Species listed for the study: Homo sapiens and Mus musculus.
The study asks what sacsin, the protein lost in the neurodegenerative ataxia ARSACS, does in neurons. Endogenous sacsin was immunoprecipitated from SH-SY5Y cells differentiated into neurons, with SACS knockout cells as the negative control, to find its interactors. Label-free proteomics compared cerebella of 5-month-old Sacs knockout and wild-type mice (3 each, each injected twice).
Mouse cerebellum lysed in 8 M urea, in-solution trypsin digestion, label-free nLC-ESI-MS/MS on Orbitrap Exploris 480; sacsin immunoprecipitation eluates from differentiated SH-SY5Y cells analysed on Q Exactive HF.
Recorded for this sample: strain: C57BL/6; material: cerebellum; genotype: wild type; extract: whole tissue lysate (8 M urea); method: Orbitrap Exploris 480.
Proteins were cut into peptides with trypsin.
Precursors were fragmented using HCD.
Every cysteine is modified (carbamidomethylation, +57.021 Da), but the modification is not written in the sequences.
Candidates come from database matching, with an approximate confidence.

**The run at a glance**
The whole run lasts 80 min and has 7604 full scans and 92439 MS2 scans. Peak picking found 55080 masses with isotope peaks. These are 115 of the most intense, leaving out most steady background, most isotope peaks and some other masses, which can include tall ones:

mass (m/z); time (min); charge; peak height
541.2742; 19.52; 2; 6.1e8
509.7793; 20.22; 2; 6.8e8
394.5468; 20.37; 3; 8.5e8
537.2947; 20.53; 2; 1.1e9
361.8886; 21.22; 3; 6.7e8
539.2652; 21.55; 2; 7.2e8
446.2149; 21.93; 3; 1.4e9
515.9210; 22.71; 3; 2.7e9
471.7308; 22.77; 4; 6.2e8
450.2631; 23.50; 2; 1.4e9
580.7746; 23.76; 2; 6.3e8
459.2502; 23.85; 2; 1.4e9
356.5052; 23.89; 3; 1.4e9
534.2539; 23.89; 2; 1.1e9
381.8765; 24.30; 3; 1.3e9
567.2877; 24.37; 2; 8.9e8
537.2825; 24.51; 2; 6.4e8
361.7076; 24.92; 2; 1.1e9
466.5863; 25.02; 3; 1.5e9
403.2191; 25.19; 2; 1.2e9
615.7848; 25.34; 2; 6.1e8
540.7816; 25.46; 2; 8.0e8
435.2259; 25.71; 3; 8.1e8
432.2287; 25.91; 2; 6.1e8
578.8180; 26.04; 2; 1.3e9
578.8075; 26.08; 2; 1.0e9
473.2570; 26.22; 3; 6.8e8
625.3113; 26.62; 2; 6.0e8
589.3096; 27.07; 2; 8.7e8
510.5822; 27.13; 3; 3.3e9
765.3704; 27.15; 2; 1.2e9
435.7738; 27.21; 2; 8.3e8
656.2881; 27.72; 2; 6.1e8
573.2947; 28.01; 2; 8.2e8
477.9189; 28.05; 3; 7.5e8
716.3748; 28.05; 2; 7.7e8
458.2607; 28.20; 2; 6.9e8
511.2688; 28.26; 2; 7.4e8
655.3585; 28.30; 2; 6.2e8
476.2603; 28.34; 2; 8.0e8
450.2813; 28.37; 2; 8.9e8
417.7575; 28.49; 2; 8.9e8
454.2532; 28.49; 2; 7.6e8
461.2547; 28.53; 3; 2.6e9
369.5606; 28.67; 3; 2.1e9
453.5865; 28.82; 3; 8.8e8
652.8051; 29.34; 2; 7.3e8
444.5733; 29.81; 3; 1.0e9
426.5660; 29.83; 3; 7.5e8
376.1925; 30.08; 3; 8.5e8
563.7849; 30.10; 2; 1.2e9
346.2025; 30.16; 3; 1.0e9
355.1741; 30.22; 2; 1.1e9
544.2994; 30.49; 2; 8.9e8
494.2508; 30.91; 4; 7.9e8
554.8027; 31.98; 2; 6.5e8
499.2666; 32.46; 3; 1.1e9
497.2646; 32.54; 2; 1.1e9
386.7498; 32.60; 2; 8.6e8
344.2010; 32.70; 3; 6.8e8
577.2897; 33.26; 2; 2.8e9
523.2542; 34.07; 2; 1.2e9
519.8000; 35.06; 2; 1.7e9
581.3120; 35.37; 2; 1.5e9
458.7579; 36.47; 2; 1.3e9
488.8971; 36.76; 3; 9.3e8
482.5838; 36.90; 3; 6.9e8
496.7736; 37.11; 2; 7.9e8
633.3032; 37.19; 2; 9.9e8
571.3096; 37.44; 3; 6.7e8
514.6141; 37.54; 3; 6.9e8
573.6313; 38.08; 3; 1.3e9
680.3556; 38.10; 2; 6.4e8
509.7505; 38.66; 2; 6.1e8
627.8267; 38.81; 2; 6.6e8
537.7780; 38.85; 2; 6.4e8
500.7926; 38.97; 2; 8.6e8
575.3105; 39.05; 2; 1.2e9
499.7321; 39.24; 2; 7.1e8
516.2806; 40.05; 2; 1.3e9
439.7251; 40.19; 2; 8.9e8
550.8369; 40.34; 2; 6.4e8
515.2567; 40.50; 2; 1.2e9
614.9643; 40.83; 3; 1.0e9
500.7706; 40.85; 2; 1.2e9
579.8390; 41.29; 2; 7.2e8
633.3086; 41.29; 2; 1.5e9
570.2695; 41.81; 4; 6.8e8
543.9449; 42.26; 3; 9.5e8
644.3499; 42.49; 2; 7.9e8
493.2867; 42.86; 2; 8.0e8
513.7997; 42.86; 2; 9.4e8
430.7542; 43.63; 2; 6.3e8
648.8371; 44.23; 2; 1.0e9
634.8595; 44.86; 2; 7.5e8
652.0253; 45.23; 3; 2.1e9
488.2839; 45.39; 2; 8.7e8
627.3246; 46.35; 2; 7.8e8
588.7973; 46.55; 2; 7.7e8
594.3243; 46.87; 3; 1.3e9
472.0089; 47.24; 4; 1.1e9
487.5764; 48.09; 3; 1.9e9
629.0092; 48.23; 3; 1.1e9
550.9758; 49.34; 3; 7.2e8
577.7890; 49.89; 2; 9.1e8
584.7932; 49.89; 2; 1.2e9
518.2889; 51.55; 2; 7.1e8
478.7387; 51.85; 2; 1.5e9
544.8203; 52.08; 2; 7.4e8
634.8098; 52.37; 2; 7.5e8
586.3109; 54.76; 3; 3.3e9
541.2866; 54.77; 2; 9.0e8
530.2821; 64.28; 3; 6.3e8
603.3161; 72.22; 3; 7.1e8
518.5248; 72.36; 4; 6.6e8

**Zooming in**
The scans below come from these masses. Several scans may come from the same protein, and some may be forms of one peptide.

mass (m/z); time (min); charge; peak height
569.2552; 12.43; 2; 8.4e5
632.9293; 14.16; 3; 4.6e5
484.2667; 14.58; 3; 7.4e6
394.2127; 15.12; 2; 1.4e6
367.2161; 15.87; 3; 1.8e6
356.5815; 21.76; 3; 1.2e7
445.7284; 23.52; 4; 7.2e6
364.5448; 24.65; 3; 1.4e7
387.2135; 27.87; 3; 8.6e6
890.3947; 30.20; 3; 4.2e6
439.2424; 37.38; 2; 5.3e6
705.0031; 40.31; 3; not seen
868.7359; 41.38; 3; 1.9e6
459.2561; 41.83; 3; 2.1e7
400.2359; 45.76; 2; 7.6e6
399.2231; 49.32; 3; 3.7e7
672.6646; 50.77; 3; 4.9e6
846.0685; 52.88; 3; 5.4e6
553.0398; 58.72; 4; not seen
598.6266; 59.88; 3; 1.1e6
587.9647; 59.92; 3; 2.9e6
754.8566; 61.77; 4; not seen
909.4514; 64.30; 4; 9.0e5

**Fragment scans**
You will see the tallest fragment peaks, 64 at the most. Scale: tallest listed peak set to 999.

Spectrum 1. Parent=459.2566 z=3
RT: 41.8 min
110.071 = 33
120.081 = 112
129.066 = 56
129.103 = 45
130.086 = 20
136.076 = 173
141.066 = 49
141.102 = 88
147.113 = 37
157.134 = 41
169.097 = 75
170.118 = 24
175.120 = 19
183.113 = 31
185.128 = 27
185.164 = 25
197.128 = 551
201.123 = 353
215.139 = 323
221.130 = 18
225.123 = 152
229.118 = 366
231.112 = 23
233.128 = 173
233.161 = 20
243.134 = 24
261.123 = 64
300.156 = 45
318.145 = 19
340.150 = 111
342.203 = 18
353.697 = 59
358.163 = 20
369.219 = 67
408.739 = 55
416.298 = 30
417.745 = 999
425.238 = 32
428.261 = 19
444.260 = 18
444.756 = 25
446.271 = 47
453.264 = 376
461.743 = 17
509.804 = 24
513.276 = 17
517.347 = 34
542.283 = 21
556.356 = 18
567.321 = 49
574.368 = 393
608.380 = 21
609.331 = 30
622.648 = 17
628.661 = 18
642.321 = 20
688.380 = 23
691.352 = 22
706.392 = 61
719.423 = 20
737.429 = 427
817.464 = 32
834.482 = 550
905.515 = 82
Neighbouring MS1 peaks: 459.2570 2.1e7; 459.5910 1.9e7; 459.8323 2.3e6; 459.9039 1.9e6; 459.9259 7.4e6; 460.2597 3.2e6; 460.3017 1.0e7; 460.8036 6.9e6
Candidates:
- ELDLAPYGTLRK [confident]
From: Synaptotagmin-12 (Syt12, Q920N7)
Ion assignments:
  129.10 y1-H2O+
  130.09 y1-NH3+
  136.08 imm. Y
  141.10 int(AP-CO)
  147.11 y1+
  157.13 int(LA-CO)
  169.10 int(AP)
  185.13 int(LA)
  201.12 int(LD-CO)
  215.14 a2+
  225.12 b2-H2O+
  229.12 int(LD)
  233.13 int(PY-CO)
  243.13 b2+
  261.12 int(PY)
  300.16 int(DLA)
  318.15 int(PYG)
  340.15 b3-H2O+
  342.20 int(LDL)
  358.16 b3+
  369.22 y6++
  408.74 y7-H2O++
  416.30 y3+
  417.75 y7++
  428.26 int(GTLR)
  444.26 y8-H2O++
  453.26 y8++
  509.80 y9++
  517.35 y4+
  542.28 b5+
  556.36 y5-H2O+
  567.32 y10++
  574.37 y5+
  688.38 precursor++
  719.42 y6-H2O+
  737.43 y6+
  817.46 y7-NH3+
  834.48 y7+
  905.52 y8+

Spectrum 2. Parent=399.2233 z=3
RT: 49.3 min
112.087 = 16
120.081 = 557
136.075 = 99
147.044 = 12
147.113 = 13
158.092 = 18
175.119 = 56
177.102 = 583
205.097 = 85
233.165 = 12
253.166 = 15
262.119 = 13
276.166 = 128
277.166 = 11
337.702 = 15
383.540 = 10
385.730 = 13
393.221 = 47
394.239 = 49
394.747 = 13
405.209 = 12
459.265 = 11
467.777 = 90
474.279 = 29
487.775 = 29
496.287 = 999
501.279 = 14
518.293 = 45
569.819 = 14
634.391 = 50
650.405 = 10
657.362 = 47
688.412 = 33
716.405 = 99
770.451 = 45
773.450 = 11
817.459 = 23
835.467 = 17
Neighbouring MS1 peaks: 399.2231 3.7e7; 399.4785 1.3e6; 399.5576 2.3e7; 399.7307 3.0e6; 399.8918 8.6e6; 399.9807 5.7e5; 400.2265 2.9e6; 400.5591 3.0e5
Candidates:
- GFGFIRLETR [confident]
From: Non-POU domain-containing octamer-binding protein (Nono, Q99K48)
Ion assignments:
  112.09 imm. R-NH3
  120.08 imm. F
  158.09 y1-NH3+
  175.12 y1+
  177.10 a2+
  205.10 b2+
  262.12 b3+
  276.17 y2+
  337.70 y5++
  385.73 y6-NH3++
  393.22 precursor-H2O+++
  394.24 y6++
  405.21 y3+
  459.27 y7-NH3++
  467.78 y7++
  474.28 int(GFIR)
  487.78 y8-NH3++
  496.29 y8++
  518.29 y4+
  569.82 y9++
  657.36 y5-NH3+
  770.45 y6-NH3+
  773.45 b7-H2O+

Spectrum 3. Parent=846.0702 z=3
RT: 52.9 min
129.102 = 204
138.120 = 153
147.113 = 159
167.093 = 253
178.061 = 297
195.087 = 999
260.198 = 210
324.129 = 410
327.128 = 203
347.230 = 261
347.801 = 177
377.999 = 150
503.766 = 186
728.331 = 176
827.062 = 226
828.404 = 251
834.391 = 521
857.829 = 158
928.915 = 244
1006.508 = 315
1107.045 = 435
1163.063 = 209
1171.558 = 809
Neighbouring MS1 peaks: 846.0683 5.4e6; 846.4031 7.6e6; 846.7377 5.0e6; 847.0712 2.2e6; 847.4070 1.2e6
Candidates:
- GHEGDFLIRDSESSPNDFSVSLK [probable]
From: SH2/SH3 adapter protein Nck1 (Nck1, Q99M51)
Ion assignments:
  129.10 y1-H2O+
  147.11 y1+
  167.09 a2+
  195.09 b2+
  260.20 y2+
  324.13 b3+
  327.13 int(PND)
  347.23 y3+
  503.77 y9++
  827.06 y22+++
  834.39 y15++
  928.92 b17++
  1006.51 y9+
  1107.05 y20++
  1163.06 y21-NH3++
  1171.56 y21++

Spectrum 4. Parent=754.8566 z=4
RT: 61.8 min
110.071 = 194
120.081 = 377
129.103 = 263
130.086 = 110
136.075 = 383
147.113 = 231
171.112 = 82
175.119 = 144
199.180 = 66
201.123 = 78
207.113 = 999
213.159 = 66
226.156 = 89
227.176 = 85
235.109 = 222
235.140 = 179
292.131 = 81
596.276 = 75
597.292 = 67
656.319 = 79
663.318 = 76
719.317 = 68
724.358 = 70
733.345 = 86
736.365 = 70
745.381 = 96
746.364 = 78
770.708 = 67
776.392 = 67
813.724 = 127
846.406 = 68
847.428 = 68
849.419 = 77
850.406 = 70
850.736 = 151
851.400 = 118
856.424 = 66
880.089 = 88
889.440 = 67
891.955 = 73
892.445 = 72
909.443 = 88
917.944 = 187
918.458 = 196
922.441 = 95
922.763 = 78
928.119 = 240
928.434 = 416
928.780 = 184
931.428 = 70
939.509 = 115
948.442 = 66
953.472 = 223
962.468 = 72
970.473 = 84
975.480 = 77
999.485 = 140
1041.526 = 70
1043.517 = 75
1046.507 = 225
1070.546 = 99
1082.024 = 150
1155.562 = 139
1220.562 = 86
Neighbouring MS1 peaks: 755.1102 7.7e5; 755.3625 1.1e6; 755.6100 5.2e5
Candidates:
- SFGSAQEFAWAHDSSEYAIRESNSIVK [probable]
From: Coatomer subunit beta' (Copb2, O55029)
Ion assignments:
  110.07 imm. H
  120.08 imm. F
  129.10 y1-H2O+
  130.09 y1-NH3+
  136.08 imm. Y
  147.11 y1+
  201.12 int(SI)
  207.11 a2+
  213.16 int(IV)
  235.11 b2+
  292.13 b3+
  770.71 y20+++
  813.72 y21+++
  849.42 y15++
  880.09 y23+++
  909.44 y16-NH3++
  917.94 y16++
  928.12 y25+++
  953.47 y17++
  1046.51 y18++
  1082.02 y19++
  1155.56 y20++

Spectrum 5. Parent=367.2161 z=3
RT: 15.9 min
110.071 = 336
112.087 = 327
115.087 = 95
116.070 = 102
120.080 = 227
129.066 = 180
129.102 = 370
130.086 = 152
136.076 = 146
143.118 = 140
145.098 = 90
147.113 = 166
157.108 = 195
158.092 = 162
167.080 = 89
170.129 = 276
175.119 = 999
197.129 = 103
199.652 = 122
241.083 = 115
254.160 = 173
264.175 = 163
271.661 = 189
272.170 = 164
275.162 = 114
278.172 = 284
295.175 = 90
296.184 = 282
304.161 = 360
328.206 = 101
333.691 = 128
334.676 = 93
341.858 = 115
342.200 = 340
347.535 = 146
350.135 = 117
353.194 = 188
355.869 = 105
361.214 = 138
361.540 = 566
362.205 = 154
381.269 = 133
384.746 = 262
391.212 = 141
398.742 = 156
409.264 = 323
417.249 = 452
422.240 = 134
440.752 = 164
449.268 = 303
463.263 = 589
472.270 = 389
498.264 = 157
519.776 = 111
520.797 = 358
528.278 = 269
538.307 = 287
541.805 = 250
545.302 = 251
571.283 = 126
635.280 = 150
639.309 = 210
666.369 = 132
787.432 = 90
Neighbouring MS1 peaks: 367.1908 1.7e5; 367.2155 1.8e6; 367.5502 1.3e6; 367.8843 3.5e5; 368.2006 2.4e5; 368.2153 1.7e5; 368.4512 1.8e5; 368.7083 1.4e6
Candidates:
- RRLEQLER [confident]
From: Coiled-coil domain-containing protein 124 (Ccdc124, Q9D8X2)
Ion assignments:
  112.09 imm. R-NH3
  157.11 b2++
  158.09 y1-NH3+
  175.12 y1+
  278.17 b4++
  296.18 b2-NH3+
  304.16 y2+
  333.69 b5-NH3++
  342.20 b5++
  361.21 precursor-H2O+++
  361.54 precursor-NH3+++
  398.74 b6++
  409.26 b3-NH3+
  417.25 y3+
  463.26 b7++
  472.27 y7++
  528.28 y4-NH3+
  538.31 b4-NH3+
  545.30 y4+
  666.37 b5-NH3+
  787.43 y6+

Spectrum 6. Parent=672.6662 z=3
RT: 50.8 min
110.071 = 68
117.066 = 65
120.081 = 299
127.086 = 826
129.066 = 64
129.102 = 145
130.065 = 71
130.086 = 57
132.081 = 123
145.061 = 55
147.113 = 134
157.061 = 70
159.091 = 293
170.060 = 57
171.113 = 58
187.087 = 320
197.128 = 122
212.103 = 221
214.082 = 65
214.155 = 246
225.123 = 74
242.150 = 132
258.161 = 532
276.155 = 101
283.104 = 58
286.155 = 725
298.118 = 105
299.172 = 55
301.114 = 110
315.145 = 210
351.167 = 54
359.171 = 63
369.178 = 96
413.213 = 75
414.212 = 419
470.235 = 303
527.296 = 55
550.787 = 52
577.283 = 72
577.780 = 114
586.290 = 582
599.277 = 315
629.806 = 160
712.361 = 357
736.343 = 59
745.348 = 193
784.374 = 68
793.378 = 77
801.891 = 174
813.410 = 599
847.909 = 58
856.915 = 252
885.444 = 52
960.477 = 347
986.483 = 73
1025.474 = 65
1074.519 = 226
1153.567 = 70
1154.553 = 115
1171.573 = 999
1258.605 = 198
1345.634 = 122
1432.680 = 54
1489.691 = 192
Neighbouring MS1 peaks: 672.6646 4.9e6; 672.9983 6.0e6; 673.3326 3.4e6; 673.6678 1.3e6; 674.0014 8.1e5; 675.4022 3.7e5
Candidates:
- VWQLGSSSPNFTLEGHEK [confident]
From: Coatomer subunit beta' (Copb2, O55029)
Ion assignments:
  110.07 imm. H
  117.07 int(GS-CO)
  120.08 imm. F
  129.10 y1-H2O+
  130.09 y1-NH3+
  145.06 int(GS)
  147.11 y1+
  159.09 imm. W
  171.11 int(LG)
  212.10 int(PN)
  214.16 int(QL-CO)
  242.15 int(QL)
  258.16 a2+
  276.16 y2+
  286.16 b2+
  299.17 int(QLG)
  315.15 int(WQ)
  359.17 int(PNF)
  413.21 y3+
  414.21 b3+
  470.24 y4+
  527.30 b4+
  577.28 y10-H2O++
  577.78 y10-NH3++
  586.29 y10++
  599.28 y5+
  629.81 y11++
  712.36 y6+
  736.34 y14-H2O++
  745.35 y14++
  793.38 y15-NH3++
  801.89 y15++
  813.41 y7+
  856.92 y16-H2O++
  960.48 y8+
  1074.52 y9+
  1153.57 y10-H2O+
  1154.55 y10-NH3+
  1171.57 y10+
  1258.61 y11+
  1345.63 y12+
  1432.68 y13+
  1489.69 y14+

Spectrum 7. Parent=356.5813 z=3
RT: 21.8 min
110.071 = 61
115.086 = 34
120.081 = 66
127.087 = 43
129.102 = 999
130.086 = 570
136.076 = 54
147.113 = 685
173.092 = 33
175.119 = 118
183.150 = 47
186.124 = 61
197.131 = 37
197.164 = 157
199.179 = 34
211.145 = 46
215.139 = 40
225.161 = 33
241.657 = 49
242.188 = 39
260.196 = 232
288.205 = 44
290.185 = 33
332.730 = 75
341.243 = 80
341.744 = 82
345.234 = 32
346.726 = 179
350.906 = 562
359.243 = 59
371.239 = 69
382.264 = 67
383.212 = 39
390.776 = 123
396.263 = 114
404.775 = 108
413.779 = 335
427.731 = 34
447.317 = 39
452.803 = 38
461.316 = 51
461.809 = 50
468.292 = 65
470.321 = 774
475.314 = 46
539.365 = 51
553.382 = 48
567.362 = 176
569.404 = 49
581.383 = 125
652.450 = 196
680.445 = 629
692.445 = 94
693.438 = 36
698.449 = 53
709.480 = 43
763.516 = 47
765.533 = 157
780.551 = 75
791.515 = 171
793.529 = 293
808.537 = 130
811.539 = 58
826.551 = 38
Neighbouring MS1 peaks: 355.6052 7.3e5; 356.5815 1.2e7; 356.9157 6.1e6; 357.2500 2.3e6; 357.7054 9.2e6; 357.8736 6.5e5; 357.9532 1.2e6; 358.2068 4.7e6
Candidates:
- KLTRPLVLK [confident]
From: Copine-3 (Cpne3, Q8BT60)
Ion assignments:
  129.10 y1-H2O+
  130.09 y1-NH3+
  147.11 y1+
  183.15 int(PL-CO)
  211.15 int(PL)
  215.14 int(LT)
  225.16 b2-NH3+
  241.66 b4-NH3++
  242.19 b2+
  260.20 y2+
  290.19 b5-NH3++
  346.73 b6-NH3++
  350.91 precursor-NH3+++
  371.24 int(LTR)
  396.26 b7-NH3++
  404.78 b7++
  413.78 y7++
  452.80 b8-NH3++
  461.32 b8++
  461.81 y8-NH3++
  468.29 int(LTRP)
  470.32 y8++
  569.40 y5+
  692.45 b6-NH3+
  709.48 b6+
  791.52 b7-NH3+
  808.54 b7+
  826.55 y7+

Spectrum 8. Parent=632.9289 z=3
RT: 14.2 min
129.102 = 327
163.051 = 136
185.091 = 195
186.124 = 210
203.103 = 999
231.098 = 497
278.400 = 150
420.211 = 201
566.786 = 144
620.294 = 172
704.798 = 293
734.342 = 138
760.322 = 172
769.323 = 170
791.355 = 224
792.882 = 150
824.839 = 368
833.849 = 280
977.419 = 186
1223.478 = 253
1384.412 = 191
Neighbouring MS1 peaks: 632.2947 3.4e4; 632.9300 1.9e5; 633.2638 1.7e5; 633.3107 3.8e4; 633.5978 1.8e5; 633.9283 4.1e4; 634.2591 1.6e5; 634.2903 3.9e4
Candidates:
- TEEEGKMDGEGNAEDGTK [confident]
From: Sodium channel regulatory subunit beta-2 (Scn2b, Q56A07)
Ion assignments:
  129.10 y1-H2O+
  186.12 int(GK)
  203.10 a2+
  231.10 b2+
  420.21 y4+
  620.29 y6+
  704.80 y14++
  734.34 y7+
  760.32 y15-H2O++
  769.32 y15++
  791.36 y8+
  824.84 y16-H2O++
  833.85 y16++
  977.42 y10+
  1223.48 y12+

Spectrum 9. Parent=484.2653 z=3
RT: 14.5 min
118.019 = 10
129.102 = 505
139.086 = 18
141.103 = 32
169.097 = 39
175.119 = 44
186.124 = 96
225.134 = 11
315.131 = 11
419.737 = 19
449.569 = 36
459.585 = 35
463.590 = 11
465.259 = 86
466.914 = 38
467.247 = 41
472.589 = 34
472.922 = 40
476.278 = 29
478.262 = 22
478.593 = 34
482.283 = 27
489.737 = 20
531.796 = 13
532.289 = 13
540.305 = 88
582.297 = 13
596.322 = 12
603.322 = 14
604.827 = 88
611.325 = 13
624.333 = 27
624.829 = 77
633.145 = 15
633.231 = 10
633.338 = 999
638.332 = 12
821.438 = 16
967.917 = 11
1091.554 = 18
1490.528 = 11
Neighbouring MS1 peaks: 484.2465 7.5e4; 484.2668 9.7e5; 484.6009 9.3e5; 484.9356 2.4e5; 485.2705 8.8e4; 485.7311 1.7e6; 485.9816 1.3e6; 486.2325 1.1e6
Candidates:
- GKGEQIAREHGIR [confident]
From: Ras-related protein Rab-10 (Rab10, P61027)
Ion assignments:
  169.10 b2-NH3+
  175.12 y1+
  186.12 b2+
  225.13 b3-H2O+
  315.13 int(GEQ)
  419.74 y7++
  465.26 y4-NH3+
  476.28 y8++
  478.26 precursor-H2O+++
  478.59 precursor-NH3+++
  482.28 y4+
  531.80 y9-NH3++
  540.31 y9++
  582.30 b11++
  604.83 y10++
  611.33 y5+
  624.33 y11-H2O++
  624.83 y11-NH3++
  633.34 y11++
  821.44 y7-NH3+

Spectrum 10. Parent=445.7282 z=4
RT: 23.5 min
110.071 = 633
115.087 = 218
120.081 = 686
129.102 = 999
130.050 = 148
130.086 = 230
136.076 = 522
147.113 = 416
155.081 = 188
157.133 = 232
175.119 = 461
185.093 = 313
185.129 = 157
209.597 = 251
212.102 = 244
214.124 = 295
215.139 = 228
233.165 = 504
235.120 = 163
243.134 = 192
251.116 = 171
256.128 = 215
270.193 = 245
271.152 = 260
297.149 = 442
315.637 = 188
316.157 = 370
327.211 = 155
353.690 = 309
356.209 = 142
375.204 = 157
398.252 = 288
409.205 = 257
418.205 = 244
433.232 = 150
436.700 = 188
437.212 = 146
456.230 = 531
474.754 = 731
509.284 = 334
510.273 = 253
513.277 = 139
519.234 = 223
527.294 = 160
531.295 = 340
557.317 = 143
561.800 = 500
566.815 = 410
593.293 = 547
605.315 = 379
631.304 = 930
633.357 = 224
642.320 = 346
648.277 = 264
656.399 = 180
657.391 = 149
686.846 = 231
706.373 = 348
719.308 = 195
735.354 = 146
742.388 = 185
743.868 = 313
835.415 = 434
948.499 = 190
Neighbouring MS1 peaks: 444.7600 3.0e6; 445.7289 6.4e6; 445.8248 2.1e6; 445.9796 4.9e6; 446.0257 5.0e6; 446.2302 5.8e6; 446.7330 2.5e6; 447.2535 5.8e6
Candidates:
- RNM[Oxidation]TEALLELHGHSR [confident]
From: Coronin-2B (Coro2b, Q8BH44)
Ion assignments:
  110.07 imm. H
  175.12 y1+
  209.60 b3++
  251.12 b4-H2O++
  271.15 b2+
  297.15 y5++
  315.64 b5-H2O++
  353.69 y6++
  409.21 y7-H2O++
  437.21 int(ELHG)
  456.23 y4+
  474.75 y8++
  519.23 b4+
  531.30 y9++
  566.82 y10++
  593.29 y5+
  648.28 b5+
  706.37 y6+
  719.31 b6+
  835.42 y7+
  948.50 y8+

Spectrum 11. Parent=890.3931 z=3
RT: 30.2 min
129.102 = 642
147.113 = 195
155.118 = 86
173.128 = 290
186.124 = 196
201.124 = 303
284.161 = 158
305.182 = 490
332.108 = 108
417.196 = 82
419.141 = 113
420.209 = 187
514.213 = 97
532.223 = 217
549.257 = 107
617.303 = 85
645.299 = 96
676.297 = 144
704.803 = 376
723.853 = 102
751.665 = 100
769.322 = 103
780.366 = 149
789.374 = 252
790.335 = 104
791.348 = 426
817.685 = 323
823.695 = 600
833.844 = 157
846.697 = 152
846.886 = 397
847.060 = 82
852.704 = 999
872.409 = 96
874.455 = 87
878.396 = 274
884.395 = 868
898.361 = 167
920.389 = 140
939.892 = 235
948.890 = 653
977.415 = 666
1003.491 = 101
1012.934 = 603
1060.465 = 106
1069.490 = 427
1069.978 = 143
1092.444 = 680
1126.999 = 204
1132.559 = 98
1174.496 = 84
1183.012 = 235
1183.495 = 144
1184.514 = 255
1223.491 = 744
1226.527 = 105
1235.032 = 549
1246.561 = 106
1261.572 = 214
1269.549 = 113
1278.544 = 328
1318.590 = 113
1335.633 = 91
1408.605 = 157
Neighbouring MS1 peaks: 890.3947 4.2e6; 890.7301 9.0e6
Compared with scan 8, this peptide measures about 772.39 Da heavier. Shared peaks include that scan's y4+, y8+, y10+, y12+, y14++, y15++ and y16++. Shifted by that mass: scan 8's b2+ to 1003.49 (b9+ here).
Candidates:
- LSTDDLKTEEEGKMDGEGNAEDGTK [confident]
From: Sodium channel regulatory subunit beta-2 (Scn2b, Q56A07)
Ion assignments:
  129.10 y1-H2O+
  147.11 y1+
  173.13 a2+
  186.12 int(GK)
  201.12 b2+
  284.16 b3-H2O+
  305.18 y3+
  332.11 int(TDD)
  417.20 b4+
  419.14 int(STDD)
  420.21 y4+
  514.21 b5-H2O+
  532.22 b5+
  549.26 y5+
  645.30 b6+
  676.30 y13++
  704.80 y14++
  723.85 b13++
  769.32 y15++
  780.37 b14-H2O++
  789.37 b14++
  791.35 y8+
  823.70 y23+++
  833.84 y16++
  846.89 b15++
  852.70 y24+++
  874.46 b8+
  884.40 precursor-H2O+++
  898.36 y17++
  920.39 y9+
  939.89 y18-H2O++
  948.89 y18++
  977.42 y10+
  1003.49 b9+
  1012.93 y19++
  1060.47 y20-H2O++
  1069.49 y20++
  1092.44 y11+
  1127.00 y21++
  1132.56 b10+
  1174.50 b22-NH3++
  1183.01 b22++
  1184.51 y22++
  1223.49 y12+
  1226.53 y23-NH3++
  1235.03 y23++
  1261.57 b11+
  1269.55 y24-H2O++
  1278.54 y24++
  1318.59 b12+
  1408.61 y14+

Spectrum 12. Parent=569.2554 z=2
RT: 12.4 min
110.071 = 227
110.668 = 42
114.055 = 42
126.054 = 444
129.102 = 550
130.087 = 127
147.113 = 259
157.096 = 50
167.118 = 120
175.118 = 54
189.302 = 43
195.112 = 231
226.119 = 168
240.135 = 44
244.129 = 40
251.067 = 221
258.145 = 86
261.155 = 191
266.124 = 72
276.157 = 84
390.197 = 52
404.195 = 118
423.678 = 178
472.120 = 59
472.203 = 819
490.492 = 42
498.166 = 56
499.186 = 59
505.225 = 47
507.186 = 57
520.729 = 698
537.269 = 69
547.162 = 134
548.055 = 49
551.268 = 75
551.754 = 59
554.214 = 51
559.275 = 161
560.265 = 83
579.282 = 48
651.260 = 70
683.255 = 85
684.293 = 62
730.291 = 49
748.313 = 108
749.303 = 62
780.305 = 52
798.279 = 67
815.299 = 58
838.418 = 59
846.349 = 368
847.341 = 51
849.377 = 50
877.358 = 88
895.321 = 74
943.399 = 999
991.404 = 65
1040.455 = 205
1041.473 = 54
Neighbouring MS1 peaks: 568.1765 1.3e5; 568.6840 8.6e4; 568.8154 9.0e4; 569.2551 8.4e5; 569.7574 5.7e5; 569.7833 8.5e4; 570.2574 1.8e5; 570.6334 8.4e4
Candidates:
- PPPPEDDENK [confident]
From: S-phase kinase-associated protein 1 (Skp1, Q9WTX5)
Ion assignments:
  129.10 y1-H2O+
  130.09 y1-NH3+
  147.11 y1+
  167.12 a2+
  195.11 b2+
  244.13 y2-NH3+
  261.16 y2+
  390.20 y3+
  423.68 y7++
  472.20 y8++
  505.23 y4+
  520.73 y9++
  651.26 int(PPPEDD)
  683.26 int(PPEDDE)
  748.31 b7+
  749.30 y6+
  846.35 y7+
  877.36 b8+
  943.40 y8+
  991.40 b9+
  1040.46 y9+

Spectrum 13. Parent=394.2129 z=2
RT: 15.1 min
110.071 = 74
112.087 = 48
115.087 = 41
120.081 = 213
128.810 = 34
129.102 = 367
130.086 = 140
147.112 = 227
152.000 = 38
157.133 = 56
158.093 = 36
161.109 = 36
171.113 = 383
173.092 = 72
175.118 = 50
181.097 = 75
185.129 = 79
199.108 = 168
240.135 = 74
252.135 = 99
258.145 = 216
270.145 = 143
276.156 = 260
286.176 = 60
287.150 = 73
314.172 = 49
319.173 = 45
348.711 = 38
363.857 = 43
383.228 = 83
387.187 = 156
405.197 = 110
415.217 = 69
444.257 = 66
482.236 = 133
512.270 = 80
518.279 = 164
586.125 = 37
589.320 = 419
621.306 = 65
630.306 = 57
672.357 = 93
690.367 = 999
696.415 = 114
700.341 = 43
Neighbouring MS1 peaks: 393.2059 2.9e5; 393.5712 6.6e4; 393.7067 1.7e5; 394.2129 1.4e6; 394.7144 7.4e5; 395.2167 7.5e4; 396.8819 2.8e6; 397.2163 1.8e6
Candidates:
- PTALEEK [confident]
From: Synaptotagmin-12 (Syt12, Q920N7)
Ion assignments:
  129.10 y1-H2O+
  130.09 y1-NH3+
  147.11 y1+
  157.13 int(AL-CO)
  171.11 a2+
  173.09 int(TA)
  181.10 b2-H2O+
  185.13 int(AL)
  199.11 b2+
  252.14 b3-H2O+
  258.15 y2-H2O+
  270.15 b3+
  276.16 y2+
  286.18 int(TAL)
  314.17 int(ALE)
  383.23 b4+
  387.19 y3-H2O+
  405.20 y3+
  415.22 int(TALE)
  512.27 b5+
  518.28 y4+
  589.32 y5+
  672.36 y6-H2O+
  690.37 y6+

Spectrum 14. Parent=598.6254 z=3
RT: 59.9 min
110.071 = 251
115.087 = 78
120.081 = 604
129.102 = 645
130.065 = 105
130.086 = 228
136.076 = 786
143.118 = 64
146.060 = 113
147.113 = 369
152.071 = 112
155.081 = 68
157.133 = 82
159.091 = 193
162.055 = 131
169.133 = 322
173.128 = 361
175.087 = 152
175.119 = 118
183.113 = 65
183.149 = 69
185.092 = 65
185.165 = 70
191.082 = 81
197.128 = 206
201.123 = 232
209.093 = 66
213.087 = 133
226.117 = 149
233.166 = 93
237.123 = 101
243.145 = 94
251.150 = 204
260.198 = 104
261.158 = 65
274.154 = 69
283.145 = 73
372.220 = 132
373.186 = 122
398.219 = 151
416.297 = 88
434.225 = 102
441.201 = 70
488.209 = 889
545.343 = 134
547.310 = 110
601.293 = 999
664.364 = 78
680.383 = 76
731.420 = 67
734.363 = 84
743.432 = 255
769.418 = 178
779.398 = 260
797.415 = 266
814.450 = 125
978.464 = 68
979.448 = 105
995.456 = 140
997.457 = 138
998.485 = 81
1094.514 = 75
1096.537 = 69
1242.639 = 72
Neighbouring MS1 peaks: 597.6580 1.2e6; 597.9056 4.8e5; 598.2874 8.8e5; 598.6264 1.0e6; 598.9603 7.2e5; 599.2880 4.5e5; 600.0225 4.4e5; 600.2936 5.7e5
Candidates:
- RTDDIPVW[Dioxidation]DQEFLK [probable]
From: S-phase kinase-associated protein 1 (Skp1, Q9WTX5)
Ion assignments:
  120.08 imm. F
  129.10 y1-H2O+
  130.09 y1-NH3+
  147.11 y1+
  159.09 imm. W
  260.20 y2+
  373.19 b3+
  441.20 int(DDIP)
  488.21 b4+
  601.29 b5+
  664.36 y5+
  769.42 a7+
  779.40 y6+
  797.42 b7+
  979.45 y7-H2O+
  997.46 y7+
  1096.54 y8+

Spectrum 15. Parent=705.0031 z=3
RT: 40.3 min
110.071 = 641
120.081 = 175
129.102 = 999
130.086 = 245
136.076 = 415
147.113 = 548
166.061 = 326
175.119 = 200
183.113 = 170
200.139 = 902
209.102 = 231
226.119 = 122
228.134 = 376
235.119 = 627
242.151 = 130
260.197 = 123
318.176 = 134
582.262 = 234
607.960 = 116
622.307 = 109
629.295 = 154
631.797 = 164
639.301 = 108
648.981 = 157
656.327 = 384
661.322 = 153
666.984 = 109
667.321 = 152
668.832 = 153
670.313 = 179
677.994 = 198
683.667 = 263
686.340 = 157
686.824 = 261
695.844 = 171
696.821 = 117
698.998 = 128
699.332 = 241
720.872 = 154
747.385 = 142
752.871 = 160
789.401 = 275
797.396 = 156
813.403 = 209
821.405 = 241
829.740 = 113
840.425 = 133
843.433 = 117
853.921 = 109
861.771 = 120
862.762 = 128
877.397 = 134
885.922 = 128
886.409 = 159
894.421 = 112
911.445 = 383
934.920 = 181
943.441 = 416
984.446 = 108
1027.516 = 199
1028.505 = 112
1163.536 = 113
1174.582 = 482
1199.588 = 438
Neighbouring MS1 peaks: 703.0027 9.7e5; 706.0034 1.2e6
Candidates:
- NIDEHANEDVERM[Oxidation]LLGNK [probable]
From: Ras-related protein Rab-10 (Rab10, P61027)
Ion assignments:
  110.07 imm. H
  129.10 y1-H2O+
  130.09 y1-NH3+
  147.11 y1+
  200.14 a2+
  228.13 b2+
  318.18 y3+
  629.30 y16+++
  683.67 precursor-CH4SO+++
  699.00 precursor-H2O+++
  699.33 precursor-NH3+++
  720.87 y13-CH4SO++
  752.87 y13++
  789.40 y14-CH4SO++
  821.41 y14++
  853.92 y15-CH4SO++
  885.92 y15++
  911.45 y16-CH4SO++
  934.92 y16-NH3++
  943.44 y16++

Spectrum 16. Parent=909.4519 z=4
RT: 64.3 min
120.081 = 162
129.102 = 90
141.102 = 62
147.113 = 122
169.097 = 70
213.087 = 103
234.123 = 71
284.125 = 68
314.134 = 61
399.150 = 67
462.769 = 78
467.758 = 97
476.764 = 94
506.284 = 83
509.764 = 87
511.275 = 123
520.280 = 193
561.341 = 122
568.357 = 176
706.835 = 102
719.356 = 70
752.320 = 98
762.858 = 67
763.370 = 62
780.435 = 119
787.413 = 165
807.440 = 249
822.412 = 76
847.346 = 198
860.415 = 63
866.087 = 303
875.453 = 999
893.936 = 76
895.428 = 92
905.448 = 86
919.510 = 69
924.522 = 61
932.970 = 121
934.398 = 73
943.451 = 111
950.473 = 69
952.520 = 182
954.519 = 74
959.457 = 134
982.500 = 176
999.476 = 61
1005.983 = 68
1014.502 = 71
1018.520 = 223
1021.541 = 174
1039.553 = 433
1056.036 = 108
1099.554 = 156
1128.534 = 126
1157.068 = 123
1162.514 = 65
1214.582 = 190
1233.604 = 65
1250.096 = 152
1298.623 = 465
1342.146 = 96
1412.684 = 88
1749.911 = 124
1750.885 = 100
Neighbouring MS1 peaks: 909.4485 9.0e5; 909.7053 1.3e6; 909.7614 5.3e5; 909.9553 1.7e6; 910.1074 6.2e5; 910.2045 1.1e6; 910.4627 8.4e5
Candidates:
- RKPSVPDTASPADDSFVDPGERLYDLNMPAFVK [probable]
From: SH2/SH3 adapter protein Nck1 (Nck1, Q99M51)
Ion assignments:
  120.08 imm. F
  129.10 y1-H2O+
  141.10 int(PA-CO)
  147.11 y1+
  169.10 int(PA)
  213.09 int(PD)
  284.13 int(PAD)
  314.13 int(PDT)
  399.15 int(PADD)
  467.76 b9-H2O++
  476.76 b9++
  511.28 b10-H2O++
  520.28 b10++
  561.34 y5+
  568.36 b5+
  719.36 b14++
  780.44 b7+
  866.09 y23+++
  875.45 y15++
  919.51 y8+
  924.52 a9+
  932.97 y16++
  943.45 b18++
  952.52 b9+
  982.50 y17++
  1021.54 b10-H2O+
  1039.55 b10+
  1056.04 y18++
  1099.55 y19++
  1157.07 y20++
  1214.58 y21++
  1250.10 y22++
  1298.62 y23++
  1342.15 y24++
  1749.91 y15+

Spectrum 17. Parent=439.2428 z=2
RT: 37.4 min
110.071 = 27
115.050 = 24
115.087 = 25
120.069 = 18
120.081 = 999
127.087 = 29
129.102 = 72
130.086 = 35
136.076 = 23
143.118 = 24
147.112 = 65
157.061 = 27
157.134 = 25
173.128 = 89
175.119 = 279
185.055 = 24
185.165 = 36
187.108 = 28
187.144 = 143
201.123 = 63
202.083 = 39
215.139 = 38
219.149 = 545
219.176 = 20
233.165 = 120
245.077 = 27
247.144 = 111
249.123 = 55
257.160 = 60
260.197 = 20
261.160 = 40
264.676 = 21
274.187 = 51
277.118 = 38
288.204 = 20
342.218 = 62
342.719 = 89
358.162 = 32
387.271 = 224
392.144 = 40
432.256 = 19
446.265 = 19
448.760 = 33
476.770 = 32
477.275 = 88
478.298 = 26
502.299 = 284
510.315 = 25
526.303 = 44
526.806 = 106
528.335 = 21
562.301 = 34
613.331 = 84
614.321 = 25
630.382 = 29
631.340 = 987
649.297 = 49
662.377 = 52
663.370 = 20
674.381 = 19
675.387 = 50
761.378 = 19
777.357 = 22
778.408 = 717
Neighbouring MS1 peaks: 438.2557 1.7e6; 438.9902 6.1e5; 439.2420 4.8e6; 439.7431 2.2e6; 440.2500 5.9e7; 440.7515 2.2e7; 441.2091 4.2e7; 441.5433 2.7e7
Candidates:
- VFEDIVR [confident]
From: Inositol polyphosphate 5-phosphatase OCRL (Ocrl, Q6NVF0)
Ion assignments:
  120.08 imm. F
  175.12 y1+
  219.15 a2+
  245.08 int(ED)
  247.14 b2+
  249.12 int(FE-CO)
  257.16 y2-NH3+
  274.19 y2+
  277.12 int(FE)
  358.16 int(EDI)
  387.27 y3+
  392.14 int(FED)
  502.30 y4+
  613.33 y5-H2O+
  631.34 y5+
  761.38 y6-NH3+
  778.41 y6+

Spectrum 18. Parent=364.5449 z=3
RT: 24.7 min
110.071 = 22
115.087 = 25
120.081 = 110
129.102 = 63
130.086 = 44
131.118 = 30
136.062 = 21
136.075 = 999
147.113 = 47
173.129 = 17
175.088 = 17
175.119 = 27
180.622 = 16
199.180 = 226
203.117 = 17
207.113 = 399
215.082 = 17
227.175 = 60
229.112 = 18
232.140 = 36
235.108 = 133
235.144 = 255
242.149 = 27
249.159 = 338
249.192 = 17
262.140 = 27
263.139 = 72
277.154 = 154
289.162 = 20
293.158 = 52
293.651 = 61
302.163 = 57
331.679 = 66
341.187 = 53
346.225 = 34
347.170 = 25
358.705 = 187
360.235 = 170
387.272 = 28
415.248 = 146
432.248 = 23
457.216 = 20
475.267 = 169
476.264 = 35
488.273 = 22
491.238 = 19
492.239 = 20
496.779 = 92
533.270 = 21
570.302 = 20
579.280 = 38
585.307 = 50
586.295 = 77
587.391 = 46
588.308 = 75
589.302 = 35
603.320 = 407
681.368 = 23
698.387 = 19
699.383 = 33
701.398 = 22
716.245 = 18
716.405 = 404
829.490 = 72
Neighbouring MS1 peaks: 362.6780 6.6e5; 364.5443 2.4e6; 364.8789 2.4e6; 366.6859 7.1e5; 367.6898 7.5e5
Candidates:
- VYLLQDGRK [confident]
From: Synaptotagmin-12 (Syt12, Q920N7)
Ion assignments:
  129.10 y1-H2O+
  130.09 y1-NH3+
  136.08 imm. Y
  147.11 y1+
  180.62 y3++
  199.18 int(LL-CO)
  227.18 int(LL)
  235.14 a2+
  242.15 int(LQ)
  249.16 int(YL-CO)
  263.14 b2+
  277.15 int(YL)
  293.16 y5-H2O++
  293.65 y5-NH3++
  302.16 y5++
  358.71 y6++
  360.24 y3+
  415.25 y7++
  457.22 int(QDGR)
  475.27 y4+
  496.78 y8++
  585.31 y5-H2O+
  586.30 y5-NH3+
  603.32 y5+
  698.39 y6-H2O+
  699.38 y6-NH3+
  716.41 y6+
  829.49 y7+

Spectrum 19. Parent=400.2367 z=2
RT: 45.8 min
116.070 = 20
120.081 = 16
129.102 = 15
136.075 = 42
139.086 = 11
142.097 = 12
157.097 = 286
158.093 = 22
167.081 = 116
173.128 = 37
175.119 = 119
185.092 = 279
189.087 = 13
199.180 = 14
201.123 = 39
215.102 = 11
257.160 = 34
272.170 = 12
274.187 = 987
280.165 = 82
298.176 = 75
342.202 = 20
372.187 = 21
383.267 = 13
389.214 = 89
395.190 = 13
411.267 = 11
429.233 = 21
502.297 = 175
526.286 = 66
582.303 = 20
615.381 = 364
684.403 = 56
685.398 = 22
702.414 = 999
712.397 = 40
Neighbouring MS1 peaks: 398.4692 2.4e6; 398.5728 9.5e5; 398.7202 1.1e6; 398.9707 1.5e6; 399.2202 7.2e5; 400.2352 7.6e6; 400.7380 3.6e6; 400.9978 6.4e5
Candidates: unknown

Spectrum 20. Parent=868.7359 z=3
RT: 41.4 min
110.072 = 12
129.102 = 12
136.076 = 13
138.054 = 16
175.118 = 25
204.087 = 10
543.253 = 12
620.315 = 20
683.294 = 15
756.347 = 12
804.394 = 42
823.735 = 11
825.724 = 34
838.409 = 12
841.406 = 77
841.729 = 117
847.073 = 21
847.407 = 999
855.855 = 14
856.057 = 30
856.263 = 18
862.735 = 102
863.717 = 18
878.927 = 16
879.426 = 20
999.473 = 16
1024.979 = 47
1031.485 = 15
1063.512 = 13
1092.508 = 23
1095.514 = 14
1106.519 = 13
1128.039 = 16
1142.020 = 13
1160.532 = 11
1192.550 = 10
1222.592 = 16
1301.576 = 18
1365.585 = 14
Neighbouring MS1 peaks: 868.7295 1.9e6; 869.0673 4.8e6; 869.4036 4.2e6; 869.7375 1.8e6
Candidates:
- EREQPPRFAQPGSFEYEYAM[Oxidation]R [probable]
From: Non-POU domain-containing octamer-binding protein (Nono, Q99K48)
Ion assignments:
  136.08 imm. Y
  175.12 y1+
  543.25 b4+
  620.32 b10++
  683.29 y11++
  825.72 y20+++
  847.41 precursor-CH4SO+++
  862.74 precursor-H2O+++
  878.93 b15++
  879.43 b15++ iso1
  1024.98 b17++
  1031.49 y17++
  1063.51 y18-CH4SO++
  1095.51 y18++
  1106.52 b18++
  1142.02 b19++
  1222.59 b10-NH3+
  1301.58 y11-CH4SO+
  1365.59 y11+

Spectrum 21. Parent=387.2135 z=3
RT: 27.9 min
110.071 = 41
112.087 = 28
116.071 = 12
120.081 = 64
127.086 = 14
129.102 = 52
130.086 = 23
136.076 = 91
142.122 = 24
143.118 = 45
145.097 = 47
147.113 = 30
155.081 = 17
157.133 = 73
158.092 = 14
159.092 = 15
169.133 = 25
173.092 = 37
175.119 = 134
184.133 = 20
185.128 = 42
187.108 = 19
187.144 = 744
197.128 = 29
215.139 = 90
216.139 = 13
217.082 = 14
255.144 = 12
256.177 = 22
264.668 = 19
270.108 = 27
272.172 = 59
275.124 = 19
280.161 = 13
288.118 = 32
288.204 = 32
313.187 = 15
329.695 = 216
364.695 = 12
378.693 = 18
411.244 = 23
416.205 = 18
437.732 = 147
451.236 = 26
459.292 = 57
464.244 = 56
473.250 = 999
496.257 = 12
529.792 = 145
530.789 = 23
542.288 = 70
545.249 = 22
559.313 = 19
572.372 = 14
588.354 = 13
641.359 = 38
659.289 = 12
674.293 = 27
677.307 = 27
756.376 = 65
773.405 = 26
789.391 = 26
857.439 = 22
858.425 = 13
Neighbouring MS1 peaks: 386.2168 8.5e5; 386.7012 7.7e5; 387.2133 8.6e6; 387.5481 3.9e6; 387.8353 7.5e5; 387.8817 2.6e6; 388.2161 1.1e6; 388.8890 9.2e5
Candidates:
- TLATDVMRPR [confident]
From: H(+)/Cl(-) exchange transporter 4 (Clcn4, Q61418)
Ion assignments:
  112.09 imm. R-NH3
  145.10 int(AT-CO)
  155.08 int(AT-H2O)
  157.13 int(LA-CO)
  158.09 y1-NH3+
  173.09 int(AT)
  175.12 y1+
  185.13 int(LA)
  187.14 a2+
  197.13 b2-H2O+
  215.14 b2+
  217.08 int(TD)
  255.14 y2-NH3+
  270.11 int(ATD-H2O)
  272.17 y2+
  280.16 y4++
  288.12 int(ATD)
  329.70 y5++
  378.69 y6-NH3++
  411.24 y3-NH3+
  437.73 y7++
  464.24 y8-H2O++
  473.25 y8++
  529.79 y9++
  542.29 y4-NH3+
  559.31 y4+
  641.36 y5-NH3+
  756.38 y6-NH3+
  773.41 y6+

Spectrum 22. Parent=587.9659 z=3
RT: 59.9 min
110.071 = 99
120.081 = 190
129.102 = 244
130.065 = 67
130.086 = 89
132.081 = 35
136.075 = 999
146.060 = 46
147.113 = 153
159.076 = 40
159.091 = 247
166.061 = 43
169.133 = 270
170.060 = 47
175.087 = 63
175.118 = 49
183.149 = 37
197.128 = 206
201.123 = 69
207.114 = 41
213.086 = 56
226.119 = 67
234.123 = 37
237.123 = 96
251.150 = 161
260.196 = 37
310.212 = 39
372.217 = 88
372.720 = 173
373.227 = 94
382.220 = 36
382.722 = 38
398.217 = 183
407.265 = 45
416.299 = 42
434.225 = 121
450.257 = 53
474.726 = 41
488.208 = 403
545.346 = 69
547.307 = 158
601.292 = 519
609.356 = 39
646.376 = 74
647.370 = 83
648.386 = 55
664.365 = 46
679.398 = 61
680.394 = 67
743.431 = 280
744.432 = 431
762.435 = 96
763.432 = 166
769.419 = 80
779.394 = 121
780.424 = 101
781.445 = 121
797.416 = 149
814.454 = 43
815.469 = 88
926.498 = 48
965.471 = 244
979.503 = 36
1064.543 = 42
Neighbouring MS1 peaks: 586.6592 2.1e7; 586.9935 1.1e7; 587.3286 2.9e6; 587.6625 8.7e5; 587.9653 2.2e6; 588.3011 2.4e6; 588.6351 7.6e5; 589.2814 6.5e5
Compared with scan 14, this peptide measures about 31.98 Da lighter. Recurring here: that scan's b4+, b5+, b7+, y1+, y2+, y5+ and y6+. Shifted by that mass: scan 14's y7+ to 965.47, y8+ to 1064.54.
Candidates:
- RTDDIPVWDQEFLK [confident]
From: S-phase kinase-associated protein 1 (Skp1, Q9WTX5)
Ion assignments:
  120.08 imm. F
  129.10 y1-H2O+
  130.09 y1-NH3+
  147.11 y1+
  159.09 imm. W
  260.20 y2+
  310.21 int(IPV)
  407.27 y3+
  474.73 y7-NH3++
  488.21 b4+
  601.29 b5+
  664.37 y5+
  769.42 a7+
  779.39 y6+
  797.42 b7+
  965.47 y7+
  1064.54 y8+

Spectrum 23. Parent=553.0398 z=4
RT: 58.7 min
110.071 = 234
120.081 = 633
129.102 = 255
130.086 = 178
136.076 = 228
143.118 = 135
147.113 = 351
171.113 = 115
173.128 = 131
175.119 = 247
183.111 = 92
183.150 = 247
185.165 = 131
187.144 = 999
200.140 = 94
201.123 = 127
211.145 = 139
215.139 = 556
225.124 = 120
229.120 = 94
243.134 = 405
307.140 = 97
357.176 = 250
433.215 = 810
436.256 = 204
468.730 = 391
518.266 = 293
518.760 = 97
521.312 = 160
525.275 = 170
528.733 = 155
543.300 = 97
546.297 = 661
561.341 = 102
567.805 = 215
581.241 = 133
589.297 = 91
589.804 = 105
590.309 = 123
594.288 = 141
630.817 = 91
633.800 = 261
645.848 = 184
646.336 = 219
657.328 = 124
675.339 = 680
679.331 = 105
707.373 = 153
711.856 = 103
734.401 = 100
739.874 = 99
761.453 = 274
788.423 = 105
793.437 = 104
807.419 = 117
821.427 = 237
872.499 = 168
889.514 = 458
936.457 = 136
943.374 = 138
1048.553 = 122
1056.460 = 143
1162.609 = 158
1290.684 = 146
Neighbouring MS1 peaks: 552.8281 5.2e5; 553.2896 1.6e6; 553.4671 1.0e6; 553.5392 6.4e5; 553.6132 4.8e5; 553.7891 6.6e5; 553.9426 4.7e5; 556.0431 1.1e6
Candidates:
- IENISNLHQLQMLELGSNR [likely]
- IENLSNLHQLQMLELGSNR [unlikely]
The sequence fits with Ile and with Leu.
From: Protein phosphatase 1 regulatory subunit 7 (Ppp1r7, Q3UM45)
Ion assignments for the leading candidate:
  110.07 imm. H
  175.12 y1+
  215.14 a2+
  225.12 b2-H2O+
  243.13 b2+
  357.18 b3+
  433.22 y4+
  525.28 b9++
  546.30 y5+
  645.85 b11++
  657.33 y6-H2O+
  675.34 y6+
  788.42 y7+
  1162.61 b10+
  1290.68 b11+

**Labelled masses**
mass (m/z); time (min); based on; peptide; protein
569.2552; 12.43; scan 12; PPPPEDDENK; Skp1
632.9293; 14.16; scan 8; TEEEGKMDGEGNAEDGTK; Scn2b
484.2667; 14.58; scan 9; GKGEQIAREHGIR; Rab10
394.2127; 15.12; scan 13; PTALEEK; Syt12
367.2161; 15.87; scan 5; RRLEQLER; Ccdc124
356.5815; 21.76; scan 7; KLTRPLVLK; Cpne3
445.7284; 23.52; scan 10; RNM[Oxidation]TEALLELHGHSR; Coro2b
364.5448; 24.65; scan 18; VYLLQDGRK; Syt12
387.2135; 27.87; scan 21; TLATDVMRPR; Clcn4
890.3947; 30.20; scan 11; LSTDDLKTEEEGKMDGEGNAEDGTK; Scn2b
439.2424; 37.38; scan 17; VFEDIVR; Ocrl
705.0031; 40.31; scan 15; NIDEHANEDVERM[Oxidation]LLGNK; Rab10
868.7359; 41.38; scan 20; EREQPPRFAQPGSFEYEYAM[Oxidation]R; Nono
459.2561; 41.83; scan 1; ELDLAPYGTLRK; Syt12
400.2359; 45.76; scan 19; unknown; -
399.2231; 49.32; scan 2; GFGFIRLETR; Nono
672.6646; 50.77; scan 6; VWQLGSSSPNFTLEGHEK; Copb2
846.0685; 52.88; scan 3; GHEGDFLIRDSESSPNDFSVSLK; Nck1
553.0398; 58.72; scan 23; IENISNLHQLQMLELGSNR (I or L uncertain); Ppp1r7
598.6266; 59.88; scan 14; RTDDIPVW[Dioxidation]DQEFLK; Skp1
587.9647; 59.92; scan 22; RTDDIPVWDQEFLK; Skp1
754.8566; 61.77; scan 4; SFGSAQEFAWAHDSSEYAIRESNSIVK; Copb2
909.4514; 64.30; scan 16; RKPSVPDTASPADDSFVDPGERLYDLNMPAFVK; Nck1

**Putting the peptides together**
- Scans 1, 13 and 18: 3 peptides of Synaptotagmin-12 (Syt12, Q920N7). These scans cover residues 119-130, 227-233 and 325-333 of its 421 residues.
- Scans 2 and 20: 2 peptides of Non-POU domain-containing octamer-binding protein (Nono, Q99K48). These scans cover residues 112-121 and 252-272 of its 473 residues.
- Scans 3 and 16: 2 peptides of SH2/SH3 adapter protein Nck1 (Nck1, Q99M51). These scans cover residues 82-114 and 300-322 of its 377 residues.
- Scans 4 and 6: 2 peptides of Coatomer subunit beta' (Copb2, O55029). These scans cover residues 169-186 and 387-413 of its 905 residues.
- Scans 8 and 11: 2 peptides of Sodium channel regulatory subunit beta-2 (Scn2b, Q56A07). These scans cover residues 191-215 of its 215 residues.
- Scans 9 and 15: 2 peptides of Ras-related protein Rab-10 (Rab10, P61027). These scans cover residues 106-123 and 135-147 of its 200 residues.
- Scans 12, 14 and 22: 2 peptides of S-phase kinase-associated protein 1 (Skp1, Q9WTX5). These scans cover residues 69-78 and 81-94 of its 163 residues.